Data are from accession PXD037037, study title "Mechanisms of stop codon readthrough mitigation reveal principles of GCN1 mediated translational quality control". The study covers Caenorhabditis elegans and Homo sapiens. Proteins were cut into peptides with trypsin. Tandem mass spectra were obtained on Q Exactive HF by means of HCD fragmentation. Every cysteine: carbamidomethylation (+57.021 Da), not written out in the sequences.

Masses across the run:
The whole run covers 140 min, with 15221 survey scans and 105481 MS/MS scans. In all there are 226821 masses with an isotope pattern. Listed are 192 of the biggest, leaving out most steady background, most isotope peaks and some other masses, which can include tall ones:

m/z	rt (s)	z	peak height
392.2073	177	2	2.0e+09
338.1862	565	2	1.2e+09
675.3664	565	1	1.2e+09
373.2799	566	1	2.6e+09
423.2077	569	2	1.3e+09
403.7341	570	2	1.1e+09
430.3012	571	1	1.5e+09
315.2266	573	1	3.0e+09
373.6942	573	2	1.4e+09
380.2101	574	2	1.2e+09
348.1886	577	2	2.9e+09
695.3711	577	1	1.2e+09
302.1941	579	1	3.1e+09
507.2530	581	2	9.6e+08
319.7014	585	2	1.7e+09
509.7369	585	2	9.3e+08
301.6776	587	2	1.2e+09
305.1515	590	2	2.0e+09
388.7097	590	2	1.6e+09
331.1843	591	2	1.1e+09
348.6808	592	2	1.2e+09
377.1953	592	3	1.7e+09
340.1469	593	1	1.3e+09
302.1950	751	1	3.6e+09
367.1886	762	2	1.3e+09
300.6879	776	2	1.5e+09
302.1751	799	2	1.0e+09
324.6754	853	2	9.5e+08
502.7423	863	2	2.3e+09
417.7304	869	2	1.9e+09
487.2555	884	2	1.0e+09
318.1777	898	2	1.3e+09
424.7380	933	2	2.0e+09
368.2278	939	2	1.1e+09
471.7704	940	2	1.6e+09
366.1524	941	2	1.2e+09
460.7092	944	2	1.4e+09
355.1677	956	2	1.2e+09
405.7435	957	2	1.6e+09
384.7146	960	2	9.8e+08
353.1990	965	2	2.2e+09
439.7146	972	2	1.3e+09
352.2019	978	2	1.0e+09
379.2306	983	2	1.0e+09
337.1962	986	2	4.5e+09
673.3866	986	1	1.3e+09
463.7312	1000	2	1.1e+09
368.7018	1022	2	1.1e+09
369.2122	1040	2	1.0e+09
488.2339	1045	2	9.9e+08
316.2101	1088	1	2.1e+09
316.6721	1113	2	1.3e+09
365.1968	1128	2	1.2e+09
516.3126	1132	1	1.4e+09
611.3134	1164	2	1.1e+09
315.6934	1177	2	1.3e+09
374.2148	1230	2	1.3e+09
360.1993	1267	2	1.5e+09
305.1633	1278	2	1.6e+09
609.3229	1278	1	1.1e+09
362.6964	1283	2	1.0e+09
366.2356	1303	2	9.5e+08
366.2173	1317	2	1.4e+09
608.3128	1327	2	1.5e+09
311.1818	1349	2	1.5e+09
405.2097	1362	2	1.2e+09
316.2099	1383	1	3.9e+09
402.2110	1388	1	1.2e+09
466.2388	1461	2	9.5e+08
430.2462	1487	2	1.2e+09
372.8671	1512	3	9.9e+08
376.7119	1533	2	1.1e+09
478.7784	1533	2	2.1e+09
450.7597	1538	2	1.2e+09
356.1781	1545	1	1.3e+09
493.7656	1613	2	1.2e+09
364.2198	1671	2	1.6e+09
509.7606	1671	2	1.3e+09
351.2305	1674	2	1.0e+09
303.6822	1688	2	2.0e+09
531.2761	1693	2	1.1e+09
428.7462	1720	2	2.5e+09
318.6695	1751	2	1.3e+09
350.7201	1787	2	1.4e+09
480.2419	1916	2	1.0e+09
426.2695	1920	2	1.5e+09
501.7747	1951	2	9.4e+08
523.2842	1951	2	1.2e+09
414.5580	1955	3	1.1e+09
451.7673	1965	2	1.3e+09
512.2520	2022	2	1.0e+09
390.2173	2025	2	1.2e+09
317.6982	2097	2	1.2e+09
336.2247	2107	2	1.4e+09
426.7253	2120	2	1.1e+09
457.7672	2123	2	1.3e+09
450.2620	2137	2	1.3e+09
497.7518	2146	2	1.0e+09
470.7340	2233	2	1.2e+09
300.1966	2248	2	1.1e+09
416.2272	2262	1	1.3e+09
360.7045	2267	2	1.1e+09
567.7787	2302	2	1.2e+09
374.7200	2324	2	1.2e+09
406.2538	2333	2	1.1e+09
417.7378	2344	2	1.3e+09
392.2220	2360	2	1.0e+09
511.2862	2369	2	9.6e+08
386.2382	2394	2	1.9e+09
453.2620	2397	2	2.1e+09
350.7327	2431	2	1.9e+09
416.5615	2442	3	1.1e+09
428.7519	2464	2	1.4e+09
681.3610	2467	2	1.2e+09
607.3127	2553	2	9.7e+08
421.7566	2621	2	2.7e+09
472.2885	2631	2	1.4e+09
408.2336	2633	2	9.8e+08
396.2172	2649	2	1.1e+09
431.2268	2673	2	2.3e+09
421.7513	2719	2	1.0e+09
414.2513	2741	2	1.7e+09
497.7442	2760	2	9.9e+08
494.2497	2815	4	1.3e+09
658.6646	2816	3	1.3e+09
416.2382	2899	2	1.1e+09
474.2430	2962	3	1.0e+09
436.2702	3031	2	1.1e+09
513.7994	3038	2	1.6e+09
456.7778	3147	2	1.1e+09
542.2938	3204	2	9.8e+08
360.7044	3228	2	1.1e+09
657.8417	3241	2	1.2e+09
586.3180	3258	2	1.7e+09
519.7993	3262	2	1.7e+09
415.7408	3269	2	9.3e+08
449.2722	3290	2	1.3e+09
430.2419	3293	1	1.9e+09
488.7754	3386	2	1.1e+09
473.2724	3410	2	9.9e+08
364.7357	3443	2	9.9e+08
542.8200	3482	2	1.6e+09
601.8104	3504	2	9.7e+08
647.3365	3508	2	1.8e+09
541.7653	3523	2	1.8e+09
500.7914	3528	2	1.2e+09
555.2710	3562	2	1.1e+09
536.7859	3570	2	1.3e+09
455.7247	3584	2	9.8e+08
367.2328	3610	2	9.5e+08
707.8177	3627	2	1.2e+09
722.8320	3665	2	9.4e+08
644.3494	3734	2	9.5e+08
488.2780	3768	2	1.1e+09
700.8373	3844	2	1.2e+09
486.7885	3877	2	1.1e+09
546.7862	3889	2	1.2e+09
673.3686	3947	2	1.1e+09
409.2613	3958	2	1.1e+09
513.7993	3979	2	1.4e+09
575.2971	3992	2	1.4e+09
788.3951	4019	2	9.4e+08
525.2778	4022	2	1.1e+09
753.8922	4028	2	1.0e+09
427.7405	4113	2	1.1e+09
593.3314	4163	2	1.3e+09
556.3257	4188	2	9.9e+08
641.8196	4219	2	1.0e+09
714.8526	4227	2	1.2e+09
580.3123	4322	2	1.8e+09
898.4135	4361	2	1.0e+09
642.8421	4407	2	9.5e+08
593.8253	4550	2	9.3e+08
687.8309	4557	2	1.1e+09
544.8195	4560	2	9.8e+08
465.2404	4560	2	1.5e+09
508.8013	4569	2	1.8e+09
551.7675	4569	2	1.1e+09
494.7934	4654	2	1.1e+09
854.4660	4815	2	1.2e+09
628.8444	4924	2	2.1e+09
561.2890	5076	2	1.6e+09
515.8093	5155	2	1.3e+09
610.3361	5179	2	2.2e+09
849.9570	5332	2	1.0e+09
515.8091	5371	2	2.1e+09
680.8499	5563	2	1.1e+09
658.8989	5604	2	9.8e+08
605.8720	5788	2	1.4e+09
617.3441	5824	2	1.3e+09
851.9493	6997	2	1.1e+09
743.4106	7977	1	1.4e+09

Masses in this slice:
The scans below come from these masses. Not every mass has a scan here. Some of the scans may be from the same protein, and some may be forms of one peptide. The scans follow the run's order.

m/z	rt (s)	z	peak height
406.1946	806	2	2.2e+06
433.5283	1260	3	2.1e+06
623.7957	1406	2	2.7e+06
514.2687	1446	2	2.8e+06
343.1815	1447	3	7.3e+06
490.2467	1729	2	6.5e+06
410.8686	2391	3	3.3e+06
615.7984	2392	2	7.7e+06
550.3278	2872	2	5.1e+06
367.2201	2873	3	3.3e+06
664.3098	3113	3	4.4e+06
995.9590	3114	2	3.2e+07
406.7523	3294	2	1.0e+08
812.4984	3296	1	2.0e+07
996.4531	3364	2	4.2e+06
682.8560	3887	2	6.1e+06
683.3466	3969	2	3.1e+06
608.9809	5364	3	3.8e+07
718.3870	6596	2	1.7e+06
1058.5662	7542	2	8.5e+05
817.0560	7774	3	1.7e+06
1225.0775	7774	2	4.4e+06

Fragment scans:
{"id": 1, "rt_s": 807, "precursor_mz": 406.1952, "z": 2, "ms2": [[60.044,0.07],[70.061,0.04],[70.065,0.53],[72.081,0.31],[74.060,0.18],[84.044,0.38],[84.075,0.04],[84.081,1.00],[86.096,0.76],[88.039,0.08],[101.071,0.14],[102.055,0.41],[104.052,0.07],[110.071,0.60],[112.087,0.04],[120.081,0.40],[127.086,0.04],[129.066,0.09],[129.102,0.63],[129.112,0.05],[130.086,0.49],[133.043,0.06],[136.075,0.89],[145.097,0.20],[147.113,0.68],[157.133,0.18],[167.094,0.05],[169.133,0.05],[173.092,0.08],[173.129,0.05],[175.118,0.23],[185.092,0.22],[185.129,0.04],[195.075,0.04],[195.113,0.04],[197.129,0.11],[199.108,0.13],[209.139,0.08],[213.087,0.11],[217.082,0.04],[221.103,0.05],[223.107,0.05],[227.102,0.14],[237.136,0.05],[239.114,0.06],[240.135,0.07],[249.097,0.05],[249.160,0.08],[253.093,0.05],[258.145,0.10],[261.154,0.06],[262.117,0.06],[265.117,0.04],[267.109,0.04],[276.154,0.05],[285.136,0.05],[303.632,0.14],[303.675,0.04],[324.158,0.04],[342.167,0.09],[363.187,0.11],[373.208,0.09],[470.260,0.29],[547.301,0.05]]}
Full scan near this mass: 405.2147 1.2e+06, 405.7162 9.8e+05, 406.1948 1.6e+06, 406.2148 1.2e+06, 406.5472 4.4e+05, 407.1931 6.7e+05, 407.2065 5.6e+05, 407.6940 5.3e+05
Proposed peptide: DPEPPEK 98%
From: Exosome complex component 10 (EXOSC10, Q01780, Homo sapiens)
Fragment matches: 70.065 -> immonium P, 84.044 -> immonium E-H2O, 84.081 -> immonium K-NH3, 88.039 -> a1, 102.055 -> immonium E, 129.102 -> y1-H2O, 130.086 -> y1-NH3, 147.113 -> y1, 185.092 -> a2, 195.075 -> b2-H2O, 213.087 -> b2, 258.145 -> y2-H2O, 276.154 -> y2, 324.158 -> int. PEP, 373.208 -> y3, 470.260 -> y4

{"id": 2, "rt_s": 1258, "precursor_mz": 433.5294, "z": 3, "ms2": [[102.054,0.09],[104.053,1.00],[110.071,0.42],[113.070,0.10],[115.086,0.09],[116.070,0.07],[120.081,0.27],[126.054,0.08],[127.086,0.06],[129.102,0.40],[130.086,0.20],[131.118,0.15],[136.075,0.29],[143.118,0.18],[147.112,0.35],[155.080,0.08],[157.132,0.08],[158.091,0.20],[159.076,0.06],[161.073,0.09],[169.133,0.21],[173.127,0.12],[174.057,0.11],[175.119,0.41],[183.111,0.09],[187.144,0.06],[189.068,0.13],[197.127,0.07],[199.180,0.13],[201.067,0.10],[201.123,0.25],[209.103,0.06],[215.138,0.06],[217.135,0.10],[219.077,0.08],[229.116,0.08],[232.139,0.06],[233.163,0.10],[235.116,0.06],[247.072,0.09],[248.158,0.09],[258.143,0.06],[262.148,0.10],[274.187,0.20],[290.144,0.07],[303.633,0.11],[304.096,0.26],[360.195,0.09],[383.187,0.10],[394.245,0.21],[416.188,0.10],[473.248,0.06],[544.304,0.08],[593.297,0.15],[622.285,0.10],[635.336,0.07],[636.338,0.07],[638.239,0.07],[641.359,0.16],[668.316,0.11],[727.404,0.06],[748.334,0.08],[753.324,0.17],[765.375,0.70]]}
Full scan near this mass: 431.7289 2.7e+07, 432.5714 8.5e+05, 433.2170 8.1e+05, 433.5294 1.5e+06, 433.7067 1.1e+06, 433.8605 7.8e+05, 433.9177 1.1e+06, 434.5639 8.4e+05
Proposed peptide: MDGMVPGNHQGR 99%
From: Exonuclease 3'-5' domain-containing protein 2 (EXD2, Q9NVH0, Homo sapiens)
Fragment matches: 104.053 -> immonium M, 110.071 -> immonium H, 158.091 -> y1-NH3, 175.119 -> y1, 219.077 -> a2, 232.139 -> y2, 247.072 -> b2, 304.096 -> b3, 360.195 -> y3, 383.187 -> y7++, 668.316 -> y6, 748.334 -> y7-NH3, 765.375 -> y7

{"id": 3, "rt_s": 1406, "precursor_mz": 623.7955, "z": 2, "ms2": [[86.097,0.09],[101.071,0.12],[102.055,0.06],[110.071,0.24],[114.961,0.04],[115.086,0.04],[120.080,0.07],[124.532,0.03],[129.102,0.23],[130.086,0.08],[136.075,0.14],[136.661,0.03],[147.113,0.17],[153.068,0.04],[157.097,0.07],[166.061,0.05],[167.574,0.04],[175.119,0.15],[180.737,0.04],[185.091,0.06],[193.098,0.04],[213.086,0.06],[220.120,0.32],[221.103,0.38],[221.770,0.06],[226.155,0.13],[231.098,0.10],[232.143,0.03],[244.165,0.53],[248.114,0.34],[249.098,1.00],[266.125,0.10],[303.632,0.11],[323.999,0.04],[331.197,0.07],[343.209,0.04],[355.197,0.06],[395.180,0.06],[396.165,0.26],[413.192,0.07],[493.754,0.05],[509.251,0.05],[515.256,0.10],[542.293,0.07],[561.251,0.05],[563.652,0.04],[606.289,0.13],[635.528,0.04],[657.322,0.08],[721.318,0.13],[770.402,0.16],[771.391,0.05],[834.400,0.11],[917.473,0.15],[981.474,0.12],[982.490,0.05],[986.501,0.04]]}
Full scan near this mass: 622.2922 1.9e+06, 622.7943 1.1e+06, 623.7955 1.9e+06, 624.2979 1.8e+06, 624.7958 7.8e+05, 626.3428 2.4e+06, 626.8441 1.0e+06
Proposed peptide: QHFLDSM(ox)QPK 99%
From: Exonuclease 3'-5' domain-containing protein 2 (EXD2, Q9NVH0, Homo sapiens)
Fragment matches: 86.097 -> immonium L/I, 101.071 -> a1, 110.071 -> immonium H, 120.080 -> immonium F, 129.102 -> y1-H2O, 130.086 -> y1-NH3, 147.113 -> y1, 226.155 -> y2-H2O, 244.165 -> y2, 248.114 -> b2-H2O, 249.098 -> b2-NH3, 266.125 -> b2, 355.197 -> y3-NH3, 395.180 -> b3-H2O, 396.165 -> b3-NH3, 413.192 -> b3, 509.251 -> b4-NH3, 542.293 -> y5-CH4SO, 606.289 -> y5, 657.322 -> y6-CH4SO, 721.318 -> y6, 770.402 -> y7-CH4SO, 834.400 -> y7, 917.473 -> y8-CH4SO, 981.474 -> y8

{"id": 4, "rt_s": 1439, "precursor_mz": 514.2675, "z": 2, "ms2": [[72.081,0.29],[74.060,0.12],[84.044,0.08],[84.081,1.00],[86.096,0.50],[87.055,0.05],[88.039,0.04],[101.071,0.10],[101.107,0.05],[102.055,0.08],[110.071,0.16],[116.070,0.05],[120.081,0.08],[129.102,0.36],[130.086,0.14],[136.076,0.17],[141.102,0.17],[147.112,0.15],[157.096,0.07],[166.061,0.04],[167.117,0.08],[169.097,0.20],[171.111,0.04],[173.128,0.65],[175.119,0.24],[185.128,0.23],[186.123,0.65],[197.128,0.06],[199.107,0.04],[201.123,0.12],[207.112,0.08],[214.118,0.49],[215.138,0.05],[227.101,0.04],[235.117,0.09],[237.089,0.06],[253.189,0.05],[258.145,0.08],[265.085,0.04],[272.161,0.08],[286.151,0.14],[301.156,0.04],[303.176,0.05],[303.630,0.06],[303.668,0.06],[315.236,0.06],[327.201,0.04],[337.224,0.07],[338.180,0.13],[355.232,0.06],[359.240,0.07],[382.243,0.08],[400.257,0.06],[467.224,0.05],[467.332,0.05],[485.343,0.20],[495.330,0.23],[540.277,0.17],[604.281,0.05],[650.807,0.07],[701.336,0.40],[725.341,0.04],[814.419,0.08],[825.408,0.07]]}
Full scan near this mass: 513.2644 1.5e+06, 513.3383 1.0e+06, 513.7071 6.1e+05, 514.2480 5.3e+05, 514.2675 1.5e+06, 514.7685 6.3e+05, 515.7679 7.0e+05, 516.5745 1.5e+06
Proposed peptide: NVIPHEYR 99%
From: Exonuclease 3'-5' domain-containing protein 2 (EXD2, Q9NVH0, Homo sapiens)
Fragment matches: 72.081 -> immonium V, 84.044 -> immonium E-H2O, 86.096 -> immonium L/I, 87.055 -> a1, 102.055 -> immonium E, 110.071 -> immonium H, 136.076 -> immonium Y, 175.119 -> y1, 186.123 -> a2, 214.118 -> b2, 327.201 -> b3, 338.180 -> y2, 467.224 -> y3, 604.281 -> y4, 701.336 -> y5, 814.419 -> y6

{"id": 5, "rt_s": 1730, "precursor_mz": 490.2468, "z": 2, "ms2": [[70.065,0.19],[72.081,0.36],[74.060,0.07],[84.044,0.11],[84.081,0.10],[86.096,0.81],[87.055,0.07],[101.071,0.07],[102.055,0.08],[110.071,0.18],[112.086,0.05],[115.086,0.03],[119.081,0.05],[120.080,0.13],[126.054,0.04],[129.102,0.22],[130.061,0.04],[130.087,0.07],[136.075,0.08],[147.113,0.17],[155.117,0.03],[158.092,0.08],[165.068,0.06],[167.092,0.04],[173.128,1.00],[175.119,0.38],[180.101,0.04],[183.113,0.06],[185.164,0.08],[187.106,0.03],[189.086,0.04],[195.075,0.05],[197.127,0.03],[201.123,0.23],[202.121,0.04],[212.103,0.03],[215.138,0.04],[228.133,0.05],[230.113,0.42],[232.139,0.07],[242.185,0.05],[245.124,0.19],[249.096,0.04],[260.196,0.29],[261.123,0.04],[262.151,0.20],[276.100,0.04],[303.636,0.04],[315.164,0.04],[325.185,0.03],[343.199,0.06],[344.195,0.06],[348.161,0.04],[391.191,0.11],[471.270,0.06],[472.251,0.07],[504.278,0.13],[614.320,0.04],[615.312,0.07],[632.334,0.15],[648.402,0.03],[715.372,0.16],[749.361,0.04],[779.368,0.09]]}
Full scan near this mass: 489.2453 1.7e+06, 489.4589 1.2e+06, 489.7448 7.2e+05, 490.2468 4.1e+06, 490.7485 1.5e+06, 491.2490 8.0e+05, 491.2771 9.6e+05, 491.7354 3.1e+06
Proposed peptide: SLM(ox)QLESR 99%
From: Exonuclease 3'-5' domain-containing protein 2 (EXD2, Q9NVH0, Homo sapiens)
Fragment matches: 84.044 -> immonium E-H2O, 86.096 -> immonium L/I, 101.071 -> immonium Q, 102.055 -> immonium E, 112.086 -> immonium R-NH3, 158.092 -> y1-NH3, 173.128 -> a2, 175.119 -> y1, 183.113 -> b2-H2O, 201.123 -> b2, 245.124 -> y2-NH3, 262.151 -> y2, 276.100 -> int. M(ox)Q, 348.161 -> b3, 391.191 -> y3, 504.278 -> y4, 614.320 -> y5-H2O, 615.312 -> y5-NH3, 632.334 -> y5, 715.372 -> y6-CH4SO, 779.368 -> y6

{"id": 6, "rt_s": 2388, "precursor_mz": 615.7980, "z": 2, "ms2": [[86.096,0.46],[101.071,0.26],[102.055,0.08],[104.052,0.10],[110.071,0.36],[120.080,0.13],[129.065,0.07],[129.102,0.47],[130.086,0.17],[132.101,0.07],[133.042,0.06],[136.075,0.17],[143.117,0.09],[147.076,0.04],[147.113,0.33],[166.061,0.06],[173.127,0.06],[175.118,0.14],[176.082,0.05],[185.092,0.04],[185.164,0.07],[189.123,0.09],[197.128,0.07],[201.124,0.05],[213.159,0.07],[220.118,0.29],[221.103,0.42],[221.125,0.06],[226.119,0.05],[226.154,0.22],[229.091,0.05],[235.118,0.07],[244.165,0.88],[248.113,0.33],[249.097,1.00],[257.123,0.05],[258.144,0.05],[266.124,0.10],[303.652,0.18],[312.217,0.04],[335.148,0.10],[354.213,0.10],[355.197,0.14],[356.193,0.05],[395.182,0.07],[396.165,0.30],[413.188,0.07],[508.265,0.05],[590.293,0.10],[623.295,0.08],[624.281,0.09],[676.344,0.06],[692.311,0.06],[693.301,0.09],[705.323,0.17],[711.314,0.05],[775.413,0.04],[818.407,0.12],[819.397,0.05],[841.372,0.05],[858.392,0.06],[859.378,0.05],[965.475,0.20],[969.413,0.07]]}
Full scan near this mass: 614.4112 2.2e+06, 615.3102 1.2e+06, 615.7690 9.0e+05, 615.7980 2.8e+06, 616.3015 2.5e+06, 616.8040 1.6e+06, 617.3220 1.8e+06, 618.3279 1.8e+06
Against scan 3, the neutral mass is about 15.99 Da lighter. Shared peaks include that scan's b2, b3, y1 and y2. Shifted by that mass: that scan's y5 to 590.293, y6 to 705.323, y7 to 818.407, y8 to 965.475.
Proposed peptide: QHFLDSMQPK 99%
From: Exonuclease 3'-5' domain-containing protein 2 (EXD2, Q9NVH0, Homo sapiens)
Fragment matches: 86.096 -> immonium L/I, 101.071 -> a1, 104.052 -> immonium M, 110.071 -> immonium H, 120.080 -> immonium F, 129.102 -> y1-H2O, 130.086 -> y1-NH3, 147.113 -> y1, 226.119 -> int. QP, 226.154 -> y2-H2O, 244.165 -> y2, 248.113 -> b2-H2O, 249.097 -> b2-NH3, 266.124 -> b2, 354.213 -> y3-H2O, 355.197 -> y3-NH3, 395.182 -> b3-H2O, 396.165 -> b3-NH3, 413.188 -> b3, 508.265 -> b4-H2O, 590.293 -> y5, 623.295 -> b5-H2O, 624.281 -> b5-NH3, 705.323 -> y6, 711.314 -> b6-NH3, 818.407 -> y7, 841.372 -> b7-H2O, 859.378 -> b7, 965.475 -> y8

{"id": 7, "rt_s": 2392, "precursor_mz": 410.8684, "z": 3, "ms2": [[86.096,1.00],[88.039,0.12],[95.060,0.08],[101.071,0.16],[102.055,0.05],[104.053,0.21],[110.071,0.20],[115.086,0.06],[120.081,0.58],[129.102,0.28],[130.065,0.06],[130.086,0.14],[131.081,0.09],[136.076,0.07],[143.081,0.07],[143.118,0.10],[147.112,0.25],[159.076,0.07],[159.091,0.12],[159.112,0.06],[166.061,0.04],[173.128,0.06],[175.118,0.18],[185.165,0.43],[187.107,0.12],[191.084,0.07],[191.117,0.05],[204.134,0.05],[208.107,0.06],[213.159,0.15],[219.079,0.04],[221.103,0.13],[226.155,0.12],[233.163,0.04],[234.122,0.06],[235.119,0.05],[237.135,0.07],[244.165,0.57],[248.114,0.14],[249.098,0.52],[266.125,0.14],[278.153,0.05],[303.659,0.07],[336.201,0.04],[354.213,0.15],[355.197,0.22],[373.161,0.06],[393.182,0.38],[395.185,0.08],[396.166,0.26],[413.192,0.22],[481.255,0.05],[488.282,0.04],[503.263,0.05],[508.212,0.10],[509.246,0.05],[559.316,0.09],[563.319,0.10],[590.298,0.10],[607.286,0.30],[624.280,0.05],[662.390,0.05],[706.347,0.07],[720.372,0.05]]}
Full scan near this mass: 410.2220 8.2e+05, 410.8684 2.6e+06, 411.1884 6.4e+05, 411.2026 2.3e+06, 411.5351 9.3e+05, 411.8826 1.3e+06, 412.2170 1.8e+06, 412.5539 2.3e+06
Same neutral mass as scan 6, at another charge and at about the same time. Shared peaks include that scan's b2, b3, y1, y2 and y5.
Proposed peptide: QHFLDSMQPK 99%
From: Exonuclease 3'-5' domain-containing protein 2 (EXD2, Q9NVH0, Homo sapiens)
Fragment matches: 86.096 -> immonium L/I, 88.039 -> immonium D, 101.071 -> a1, 104.053 -> immonium M, 110.071 -> immonium H, 120.081 -> immonium F, 129.102 -> y1-H2O, 130.086 -> y1-NH3, 147.112 -> y1, 191.084 -> int. SM-CO, 219.079 -> int. SM, 226.155 -> y2-H2O, 244.165 -> y2, 248.114 -> b2-H2O, 249.098 -> b2-NH3, 266.125 -> b2, 354.213 -> y3-H2O, 355.197 -> y3-NH3, 395.185 -> b3-H2O, 396.166 -> b3-NH3, 413.192 -> b3, 503.263 -> y4, 509.246 -> b4-NH3, 590.298 -> y5, 624.280 -> b5-NH3

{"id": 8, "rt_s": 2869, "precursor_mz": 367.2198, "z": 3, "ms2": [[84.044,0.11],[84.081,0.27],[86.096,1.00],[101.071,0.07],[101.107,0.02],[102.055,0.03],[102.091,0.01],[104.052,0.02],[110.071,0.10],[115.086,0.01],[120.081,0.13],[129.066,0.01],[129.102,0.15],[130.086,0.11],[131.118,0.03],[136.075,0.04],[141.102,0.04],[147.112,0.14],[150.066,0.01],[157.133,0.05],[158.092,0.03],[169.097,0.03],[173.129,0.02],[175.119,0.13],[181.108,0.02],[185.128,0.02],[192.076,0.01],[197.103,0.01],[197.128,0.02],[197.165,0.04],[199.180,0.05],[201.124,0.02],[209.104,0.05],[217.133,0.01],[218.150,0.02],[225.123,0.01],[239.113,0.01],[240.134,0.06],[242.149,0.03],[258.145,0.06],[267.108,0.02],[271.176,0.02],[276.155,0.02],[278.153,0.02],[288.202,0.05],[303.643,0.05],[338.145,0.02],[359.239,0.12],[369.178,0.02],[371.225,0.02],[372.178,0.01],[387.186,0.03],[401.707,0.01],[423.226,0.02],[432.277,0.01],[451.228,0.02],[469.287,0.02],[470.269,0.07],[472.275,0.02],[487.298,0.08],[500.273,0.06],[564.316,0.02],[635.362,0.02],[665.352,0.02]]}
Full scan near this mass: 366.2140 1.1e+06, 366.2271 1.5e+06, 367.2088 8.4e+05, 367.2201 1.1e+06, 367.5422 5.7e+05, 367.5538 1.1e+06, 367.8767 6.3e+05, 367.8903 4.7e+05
Proposed peptide: KEELLQALR 99%
From: Exonuclease 3'-5' domain-containing protein 2 (EXD2, Q9NVH0, Homo sapiens)
Fragment matches: 84.044 -> immonium E-H2O, 84.081 -> immonium K-NH3, 86.096 -> immonium L/I, 101.071 -> immonium Q, 101.107 -> a1, 102.055 -> immonium E, 157.133 -> int. AL-CO, 158.092 -> y1-NH3, 175.119 -> y1, 185.128 -> int. AL, 240.134 -> b2-H2O, 242.149 -> int. LQ, 258.145 -> b2, 271.176 -> y2-NH3, 288.202 -> y2, 359.239 -> y3, 369.178 -> b3-H2O, 372.178 -> int. EEL, 387.186 -> b3, 469.287 -> y4-H2O, 470.269 -> y4-NH3, 472.275 -> a4, 487.298 -> y4, 500.273 -> b4

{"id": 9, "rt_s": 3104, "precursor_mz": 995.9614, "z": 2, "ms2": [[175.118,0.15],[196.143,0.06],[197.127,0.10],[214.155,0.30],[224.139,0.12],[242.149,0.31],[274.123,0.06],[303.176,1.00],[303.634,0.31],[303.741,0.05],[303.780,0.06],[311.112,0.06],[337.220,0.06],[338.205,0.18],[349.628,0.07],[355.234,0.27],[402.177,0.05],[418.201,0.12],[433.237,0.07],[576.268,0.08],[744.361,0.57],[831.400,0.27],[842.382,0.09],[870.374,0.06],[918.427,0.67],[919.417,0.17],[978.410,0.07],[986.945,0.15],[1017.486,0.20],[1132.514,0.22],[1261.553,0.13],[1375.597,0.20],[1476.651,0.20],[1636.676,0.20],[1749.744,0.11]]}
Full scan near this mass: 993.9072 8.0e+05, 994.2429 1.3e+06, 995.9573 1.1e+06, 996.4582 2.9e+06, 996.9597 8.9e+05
Proposed peptide: QLLCTNEDVSSPASADQR 99%
From: Sideroflexin-4 (SFXN4, Q6P4A7, Homo sapiens)
Fragment matches: 175.118 -> y1, 214.155 -> a2, 224.139 -> b2-H2O, 242.149 -> b2, 274.123 -> int. LC, 303.176 -> y2, 337.220 -> b3-H2O, 338.205 -> b3-NH3, 355.234 -> b3, 418.201 -> y3, 576.268 -> y5, 744.361 -> y7, 831.400 -> y8, 842.382 -> b7-NH3, 918.427 -> y9, 986.945 -> precursor-H2O++, 1017.486 -> y10, 1132.514 -> y11, 1261.553 -> y12, 1375.597 -> y13, 1476.651 -> y14, 1636.676 -> y15, 1749.744 -> y16

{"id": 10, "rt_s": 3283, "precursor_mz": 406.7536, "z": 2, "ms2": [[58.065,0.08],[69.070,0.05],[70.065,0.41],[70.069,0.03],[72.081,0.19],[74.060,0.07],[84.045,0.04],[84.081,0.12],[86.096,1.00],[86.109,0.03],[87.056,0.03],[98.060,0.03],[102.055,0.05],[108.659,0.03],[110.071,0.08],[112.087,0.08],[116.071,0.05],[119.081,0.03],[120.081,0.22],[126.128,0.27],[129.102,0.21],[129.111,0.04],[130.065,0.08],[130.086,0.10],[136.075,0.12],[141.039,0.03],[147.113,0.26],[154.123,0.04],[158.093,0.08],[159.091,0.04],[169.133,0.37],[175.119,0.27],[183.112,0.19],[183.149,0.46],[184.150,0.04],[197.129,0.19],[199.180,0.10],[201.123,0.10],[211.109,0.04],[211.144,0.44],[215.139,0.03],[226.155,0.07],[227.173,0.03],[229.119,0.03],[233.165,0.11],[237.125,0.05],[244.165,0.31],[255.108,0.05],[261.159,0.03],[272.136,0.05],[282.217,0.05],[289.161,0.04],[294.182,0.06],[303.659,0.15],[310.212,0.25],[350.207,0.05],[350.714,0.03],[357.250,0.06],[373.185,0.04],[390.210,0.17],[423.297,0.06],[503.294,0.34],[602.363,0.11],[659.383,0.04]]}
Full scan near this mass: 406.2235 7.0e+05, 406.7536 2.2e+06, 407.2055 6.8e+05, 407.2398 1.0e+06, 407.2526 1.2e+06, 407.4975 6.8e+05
Proposed peptide: PLVLTNR 98%
From: Serine incorporator 1 (SERINC1, Q9NRX5, Homo sapiens)
Fragment matches: 70.065 -> immonium P, 72.081 -> immonium V, 74.060 -> immonium T, 86.096 -> immonium L/I, 87.056 -> immonium N, 112.087 -> immonium R-NH3, 158.093 -> y1-NH3, 175.119 -> y1, 183.149 -> a2, 184.150 -> a2 isotope, 197.129 -> int. LT-H2O, 211.144 -> b2, 215.139 -> int. LT, 272.136 -> y2-NH3, 282.217 -> a3, 289.161 -> y2, 310.212 -> b3, 373.185 -> y3-NH3, 390.210 -> y3, 423.297 -> b4, 503.294 -> y4, 602.363 -> y5

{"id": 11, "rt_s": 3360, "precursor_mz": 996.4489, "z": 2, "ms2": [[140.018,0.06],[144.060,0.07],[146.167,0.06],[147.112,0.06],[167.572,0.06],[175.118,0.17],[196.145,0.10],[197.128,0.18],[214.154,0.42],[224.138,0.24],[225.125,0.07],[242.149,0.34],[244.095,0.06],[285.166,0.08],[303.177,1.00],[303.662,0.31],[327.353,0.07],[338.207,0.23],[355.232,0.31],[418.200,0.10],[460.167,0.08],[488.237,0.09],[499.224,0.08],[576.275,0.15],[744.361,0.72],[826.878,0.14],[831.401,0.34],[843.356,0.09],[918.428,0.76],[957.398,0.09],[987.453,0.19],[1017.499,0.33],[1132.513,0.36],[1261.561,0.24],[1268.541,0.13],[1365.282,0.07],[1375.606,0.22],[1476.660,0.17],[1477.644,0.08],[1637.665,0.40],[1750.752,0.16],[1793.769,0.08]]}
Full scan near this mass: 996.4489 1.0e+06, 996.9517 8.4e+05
Proposed peptide: QLLCTN(deam)EDVSSPASADQR 30%; none of these 70%
From: Sideroflexin-4 (SFXN4, Q6P4A7, Homo sapiens), if the peptide is right
Fragment matches: 175.118 -> y1, 214.154 -> a2, 224.138 -> b2-H2O, 225.125 -> b2-NH3, 242.149 -> b2, 285.166 -> y2-H2O, 303.177 -> y2, 338.207 -> b3-NH3, 355.232 -> b3, 418.200 -> y3, 576.275 -> y5, 744.361 -> y7, 831.401 -> y8, 843.356 -> b7-NH3, 918.428 -> y9, 957.398 -> b8-H2O, 987.453 -> precursor-H2O++, 1017.499 -> y10, 1132.513 -> y11, 1261.561 -> y12, 1477.644 -> y14, 1637.665 -> y15, 1750.752 -> y16

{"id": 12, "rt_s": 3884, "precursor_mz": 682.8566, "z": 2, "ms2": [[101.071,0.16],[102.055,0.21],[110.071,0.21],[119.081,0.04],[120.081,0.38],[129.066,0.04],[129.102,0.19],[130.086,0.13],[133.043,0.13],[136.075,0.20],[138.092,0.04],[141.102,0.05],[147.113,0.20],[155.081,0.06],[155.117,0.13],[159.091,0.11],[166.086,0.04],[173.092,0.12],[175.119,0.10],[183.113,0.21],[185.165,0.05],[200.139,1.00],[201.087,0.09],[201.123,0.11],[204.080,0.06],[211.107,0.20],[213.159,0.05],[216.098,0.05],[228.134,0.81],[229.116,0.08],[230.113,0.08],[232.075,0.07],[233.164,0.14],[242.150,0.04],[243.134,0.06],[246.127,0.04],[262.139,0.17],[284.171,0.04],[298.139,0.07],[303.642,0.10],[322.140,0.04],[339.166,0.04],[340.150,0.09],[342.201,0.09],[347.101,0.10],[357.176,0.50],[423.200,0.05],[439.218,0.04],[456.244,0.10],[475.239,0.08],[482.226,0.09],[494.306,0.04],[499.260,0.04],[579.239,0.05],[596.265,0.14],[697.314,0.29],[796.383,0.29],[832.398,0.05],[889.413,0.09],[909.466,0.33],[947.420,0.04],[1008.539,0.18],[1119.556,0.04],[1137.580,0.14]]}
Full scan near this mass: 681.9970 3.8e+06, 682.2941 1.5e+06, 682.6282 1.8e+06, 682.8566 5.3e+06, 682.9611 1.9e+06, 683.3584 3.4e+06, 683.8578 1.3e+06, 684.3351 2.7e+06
Proposed peptide: NLEVIVTNGYDK 99%
From: Acyl-CoA-binding domain-containing protein 5 (ACBD5, Q5T8D3, Homo sapiens)
Fragment matches: 102.055 -> immonium E, 129.102 -> y1-H2O, 130.086 -> y1-NH3, 136.075 -> immonium Y, 147.113 -> y1, 183.113 -> int. VT-H2O, 185.165 -> int. VI-CO, 200.139 -> a2, 201.123 -> int. VT, 211.107 -> b2-NH3, 213.159 -> int. VI, 216.098 -> int. TN, 228.134 -> b2, 229.116 -> int. EV, 243.134 -> int. LE, 262.139 -> y2, 339.166 -> b3-H2O, 340.150 -> b3-NH3, 342.201 -> int. LEV, 357.176 -> b3, 439.218 -> b4-NH3, 456.244 -> b4, 482.226 -> y4, 579.239 -> y5-NH3, 596.265 -> y5, 697.314 -> y6, 796.383 -> y7, 909.466 -> y8, 1008.539 -> y9, 1119.556 -> y10-H2O, 1137.580 -> y10

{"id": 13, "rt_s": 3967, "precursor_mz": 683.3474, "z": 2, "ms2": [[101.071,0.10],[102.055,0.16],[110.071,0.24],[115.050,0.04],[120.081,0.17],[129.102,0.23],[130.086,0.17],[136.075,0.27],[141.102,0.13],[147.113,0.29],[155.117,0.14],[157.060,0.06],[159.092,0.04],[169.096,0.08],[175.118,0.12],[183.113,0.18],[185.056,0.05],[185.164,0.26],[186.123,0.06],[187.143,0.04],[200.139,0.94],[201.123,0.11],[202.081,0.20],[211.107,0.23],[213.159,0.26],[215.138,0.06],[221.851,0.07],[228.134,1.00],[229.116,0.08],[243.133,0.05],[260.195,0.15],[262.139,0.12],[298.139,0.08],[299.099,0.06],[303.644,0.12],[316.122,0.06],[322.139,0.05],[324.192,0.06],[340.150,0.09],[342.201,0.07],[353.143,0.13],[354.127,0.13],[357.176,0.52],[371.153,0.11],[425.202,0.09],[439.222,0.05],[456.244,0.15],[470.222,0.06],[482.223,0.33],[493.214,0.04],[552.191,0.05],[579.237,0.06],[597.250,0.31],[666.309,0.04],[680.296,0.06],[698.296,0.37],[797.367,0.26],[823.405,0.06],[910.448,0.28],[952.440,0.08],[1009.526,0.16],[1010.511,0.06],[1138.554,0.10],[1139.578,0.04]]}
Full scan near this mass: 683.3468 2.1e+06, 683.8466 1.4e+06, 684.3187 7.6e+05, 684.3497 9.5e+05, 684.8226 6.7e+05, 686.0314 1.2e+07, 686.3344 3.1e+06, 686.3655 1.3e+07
Relative to scan 12, this peptide measures about 0.98 Da heavier. The peaks in common include scan 12's b2, b3, b4, y1, y2 and y4. Moved by the same mass: scan 12's y5 to 597.250, y6 to 698.296, y7 to 797.367, y8 to 910.448, y9 to 1009.526.
Proposed peptide: NLEVIVTN(deam)GYDK 99%
From: Acyl-CoA-binding domain-containing protein 5 (ACBD5, Q5T8D3, Homo sapiens)
Fragment matches: 102.055 -> immonium E, 129.102 -> y1-H2O, 130.086 -> y1-NH3, 136.075 -> immonium Y, 147.113 -> y1, 183.113 -> int. VT-H2O, 185.164 -> int. VI-CO, 200.139 -> a2, 201.123 -> int. VT, 211.107 -> b2-NH3, 213.159 -> int. VI, 215.138 -> int. LE-CO, 228.134 -> b2, 229.116 -> int. EV, 243.133 -> int. LE, 262.139 -> y2, 324.192 -> int. LEV-H2O, 340.150 -> b3-NH3, 342.201 -> int. LEV, 357.176 -> b3, 425.202 -> y3, 439.222 -> b4-NH3, 456.244 -> b4, 482.223 -> y4, 579.237 -> y5-H2O, 597.250 -> y5, 698.296 -> y6, 797.367 -> y7, 910.448 -> y8, 1009.526 -> y9, 1138.554 -> y10

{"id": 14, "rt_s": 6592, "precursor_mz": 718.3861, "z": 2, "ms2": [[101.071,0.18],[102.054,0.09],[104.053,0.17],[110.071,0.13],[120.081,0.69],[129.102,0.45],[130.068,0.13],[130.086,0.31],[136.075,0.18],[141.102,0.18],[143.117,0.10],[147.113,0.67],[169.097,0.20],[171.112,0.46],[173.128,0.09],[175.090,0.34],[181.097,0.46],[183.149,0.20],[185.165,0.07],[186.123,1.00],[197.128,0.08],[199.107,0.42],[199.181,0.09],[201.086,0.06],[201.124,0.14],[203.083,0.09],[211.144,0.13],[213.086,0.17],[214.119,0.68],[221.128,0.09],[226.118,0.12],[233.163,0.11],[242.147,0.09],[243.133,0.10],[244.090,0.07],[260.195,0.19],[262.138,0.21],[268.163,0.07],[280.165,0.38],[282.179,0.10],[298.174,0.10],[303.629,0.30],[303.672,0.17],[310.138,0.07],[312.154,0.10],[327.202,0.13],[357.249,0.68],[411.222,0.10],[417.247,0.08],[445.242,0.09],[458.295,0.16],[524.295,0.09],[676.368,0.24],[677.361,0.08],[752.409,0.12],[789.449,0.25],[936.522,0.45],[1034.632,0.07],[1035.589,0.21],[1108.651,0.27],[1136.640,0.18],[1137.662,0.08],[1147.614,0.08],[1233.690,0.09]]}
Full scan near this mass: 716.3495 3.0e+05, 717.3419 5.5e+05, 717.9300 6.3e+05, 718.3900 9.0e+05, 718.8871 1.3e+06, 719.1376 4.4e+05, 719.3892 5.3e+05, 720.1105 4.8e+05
Proposed peptide: MAPTVFLSMTPLK 99%
From: Sideroflexin-4 (SFXN4, Q6P4A7, Homo sapiens)
Fragment matches: 104.053 -> immonium M, 120.081 -> immonium F, 129.102 -> y1-H2O, 130.086 -> y1-NH3, 147.113 -> y1, 175.090 -> a2, 203.083 -> b2, 260.195 -> y2, 280.165 -> int. PTV-H2O, 298.174 -> int. PTV, 357.249 -> y3, 445.242 -> int. PTVF, 458.295 -> y4, 676.368 -> y6, 789.449 -> y7, 936.522 -> y8, 1035.589 -> y9, 1136.640 -> y10, 1233.690 -> y11

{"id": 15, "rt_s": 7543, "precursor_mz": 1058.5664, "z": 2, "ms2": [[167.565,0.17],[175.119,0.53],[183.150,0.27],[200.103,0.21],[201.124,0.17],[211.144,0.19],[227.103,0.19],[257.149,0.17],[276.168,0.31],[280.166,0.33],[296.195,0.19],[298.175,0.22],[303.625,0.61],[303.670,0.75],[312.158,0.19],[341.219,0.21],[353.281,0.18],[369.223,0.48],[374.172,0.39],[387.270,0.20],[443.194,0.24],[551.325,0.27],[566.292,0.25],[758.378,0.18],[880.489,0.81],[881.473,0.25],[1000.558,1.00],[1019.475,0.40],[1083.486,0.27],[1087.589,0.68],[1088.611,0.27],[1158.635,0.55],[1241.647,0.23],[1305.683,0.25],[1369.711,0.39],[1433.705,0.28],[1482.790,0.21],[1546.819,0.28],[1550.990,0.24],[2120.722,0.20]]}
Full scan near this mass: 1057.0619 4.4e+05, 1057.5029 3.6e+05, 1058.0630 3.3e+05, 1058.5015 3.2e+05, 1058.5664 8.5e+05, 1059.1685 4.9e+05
Proposed peptide: ASPLSLLQM(ox)ASPSGLCVLVR with an M+1 precursor 90%
From: Exonuclease 3'-5' domain-containing protein 2 (EXD2, Q9NVH0, Homo sapiens)
Fragment matches: 175.119 -> y1, 280.166 -> int. SPL-H2O, 298.175 -> int. SPL, 387.270 -> y3, 551.325 -> b6-H2O, 1000.558 -> y9, 1087.589 -> y10, 1158.635 -> y11, 1305.683 -> y12, 1433.705 -> y13, 1546.819 -> y14

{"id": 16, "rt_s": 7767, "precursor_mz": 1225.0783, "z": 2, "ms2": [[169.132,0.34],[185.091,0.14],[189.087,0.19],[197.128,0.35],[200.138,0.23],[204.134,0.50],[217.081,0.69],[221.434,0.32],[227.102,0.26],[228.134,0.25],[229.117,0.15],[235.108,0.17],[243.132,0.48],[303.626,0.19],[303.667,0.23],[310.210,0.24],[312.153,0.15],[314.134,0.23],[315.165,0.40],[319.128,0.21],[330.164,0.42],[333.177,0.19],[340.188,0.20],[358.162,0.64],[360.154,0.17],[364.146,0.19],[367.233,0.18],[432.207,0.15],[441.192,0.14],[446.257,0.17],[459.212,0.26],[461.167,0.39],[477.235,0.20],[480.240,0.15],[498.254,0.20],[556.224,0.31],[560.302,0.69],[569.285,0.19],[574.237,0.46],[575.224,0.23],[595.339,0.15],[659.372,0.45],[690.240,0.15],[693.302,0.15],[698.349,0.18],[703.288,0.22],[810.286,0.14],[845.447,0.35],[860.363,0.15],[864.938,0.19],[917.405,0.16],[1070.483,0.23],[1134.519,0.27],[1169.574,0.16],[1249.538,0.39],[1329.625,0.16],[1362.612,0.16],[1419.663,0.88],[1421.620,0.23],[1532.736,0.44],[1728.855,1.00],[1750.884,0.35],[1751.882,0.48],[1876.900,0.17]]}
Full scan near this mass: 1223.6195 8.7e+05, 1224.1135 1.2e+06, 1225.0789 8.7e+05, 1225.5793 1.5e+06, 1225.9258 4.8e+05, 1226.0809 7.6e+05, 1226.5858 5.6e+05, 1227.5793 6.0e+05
Proposed peptide: SELEDFPVLGIDCEWVNLEGK 99%
From: Exonuclease 3'-5' domain-containing protein 2 (EXD2, Q9NVH0, Homo sapiens)
Fragment matches: 169.132 -> int. PV-CO, 189.087 -> a2, 197.128 -> int. PV, 200.138 -> int. NL-CO, 204.134 -> y2, 217.081 -> b2, 228.134 -> int. NL, 229.117 -> int. ID, 243.132 -> int. EL, 310.210 -> int. PVL, 312.153 -> b3-H2O, 315.165 -> y3-H2O, 330.164 -> b3, 333.177 -> y3, 358.162 -> int. LED, 360.154 -> int. DFP, 367.233 -> int. PVLG, 441.192 -> b4-H2O, 446.257 -> y4, 459.212 -> b4, 556.224 -> b5-H2O, 560.302 -> y5, 574.237 -> b5, 575.224 -> int. CEWV, 595.339 -> int. PVLGID, 659.372 -> y6, 703.288 -> b6-H2O, 845.447 -> y7, 864.938 -> y15++, 1134.519 -> y9, 1249.538 -> y10, 1362.612 -> y11, 1419.663 -> y12, 1532.736 -> y13, 1728.855 -> y15

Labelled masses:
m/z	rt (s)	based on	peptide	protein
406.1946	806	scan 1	DPEPPEK	EXOSC10
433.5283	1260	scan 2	MDGMVPGNHQGR	EXD2
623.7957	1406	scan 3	QHFLDSM(ox)QPK	EXD2
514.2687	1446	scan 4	NVIPHEYR	EXD2
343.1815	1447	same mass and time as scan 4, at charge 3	NVIPHEYR	EXD2
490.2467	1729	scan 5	SLM(ox)QLESR	EXD2
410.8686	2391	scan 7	QHFLDSMQPK	EXD2
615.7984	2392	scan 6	QHFLDSMQPK	EXD2
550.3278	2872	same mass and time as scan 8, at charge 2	KEELLQALR	EXD2
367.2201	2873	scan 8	KEELLQALR	EXD2
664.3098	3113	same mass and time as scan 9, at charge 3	QLLCTNEDVSSPASADQR	SFXN4
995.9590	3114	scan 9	QLLCTNEDVSSPASADQR	SFXN4
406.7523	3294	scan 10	PLVLTNR	SERINC1
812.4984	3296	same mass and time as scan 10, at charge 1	PLVLTNR	SERINC1
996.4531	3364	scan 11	QLLCTN(deam)EDVSSPASADQR (only a guess)	SFXN4, if the peptide is right
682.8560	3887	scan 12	NLEVIVTNGYDK	ACBD5
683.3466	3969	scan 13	NLEVIVTN(deam)GYDK	ACBD5
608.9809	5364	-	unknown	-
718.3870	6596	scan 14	MAPTVFLSMTPLK	SFXN4
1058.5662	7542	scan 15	ASPLSLLQM(ox)ASPSGLCVLVR with an M+1 precursor	EXD2
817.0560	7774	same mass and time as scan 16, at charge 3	SELEDFPVLGIDCEWVNLEGK	EXD2
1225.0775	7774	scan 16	SELEDFPVLGIDCEWVNLEGK	EXD2

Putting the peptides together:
- Scans 2, 3, 4, 5, 6, 7, 8, 15 and 16: 7 peptides of Exonuclease 3'-5' domain-containing protein 2 (EXD2, Q9NVH0, Homo sapiens). These scans cover residues 97-137, 322-333, 433-440, 520-528, 574-581 and 584-593 of its 621 residues.
- Scans 9 and 14: 2 peptides of Sideroflexin-4 (SFXN4, Q6P4A7, Homo sapiens). These scans cover residues 67-84 and 117-129 of its 337 residues. Scan 11 may belong here too.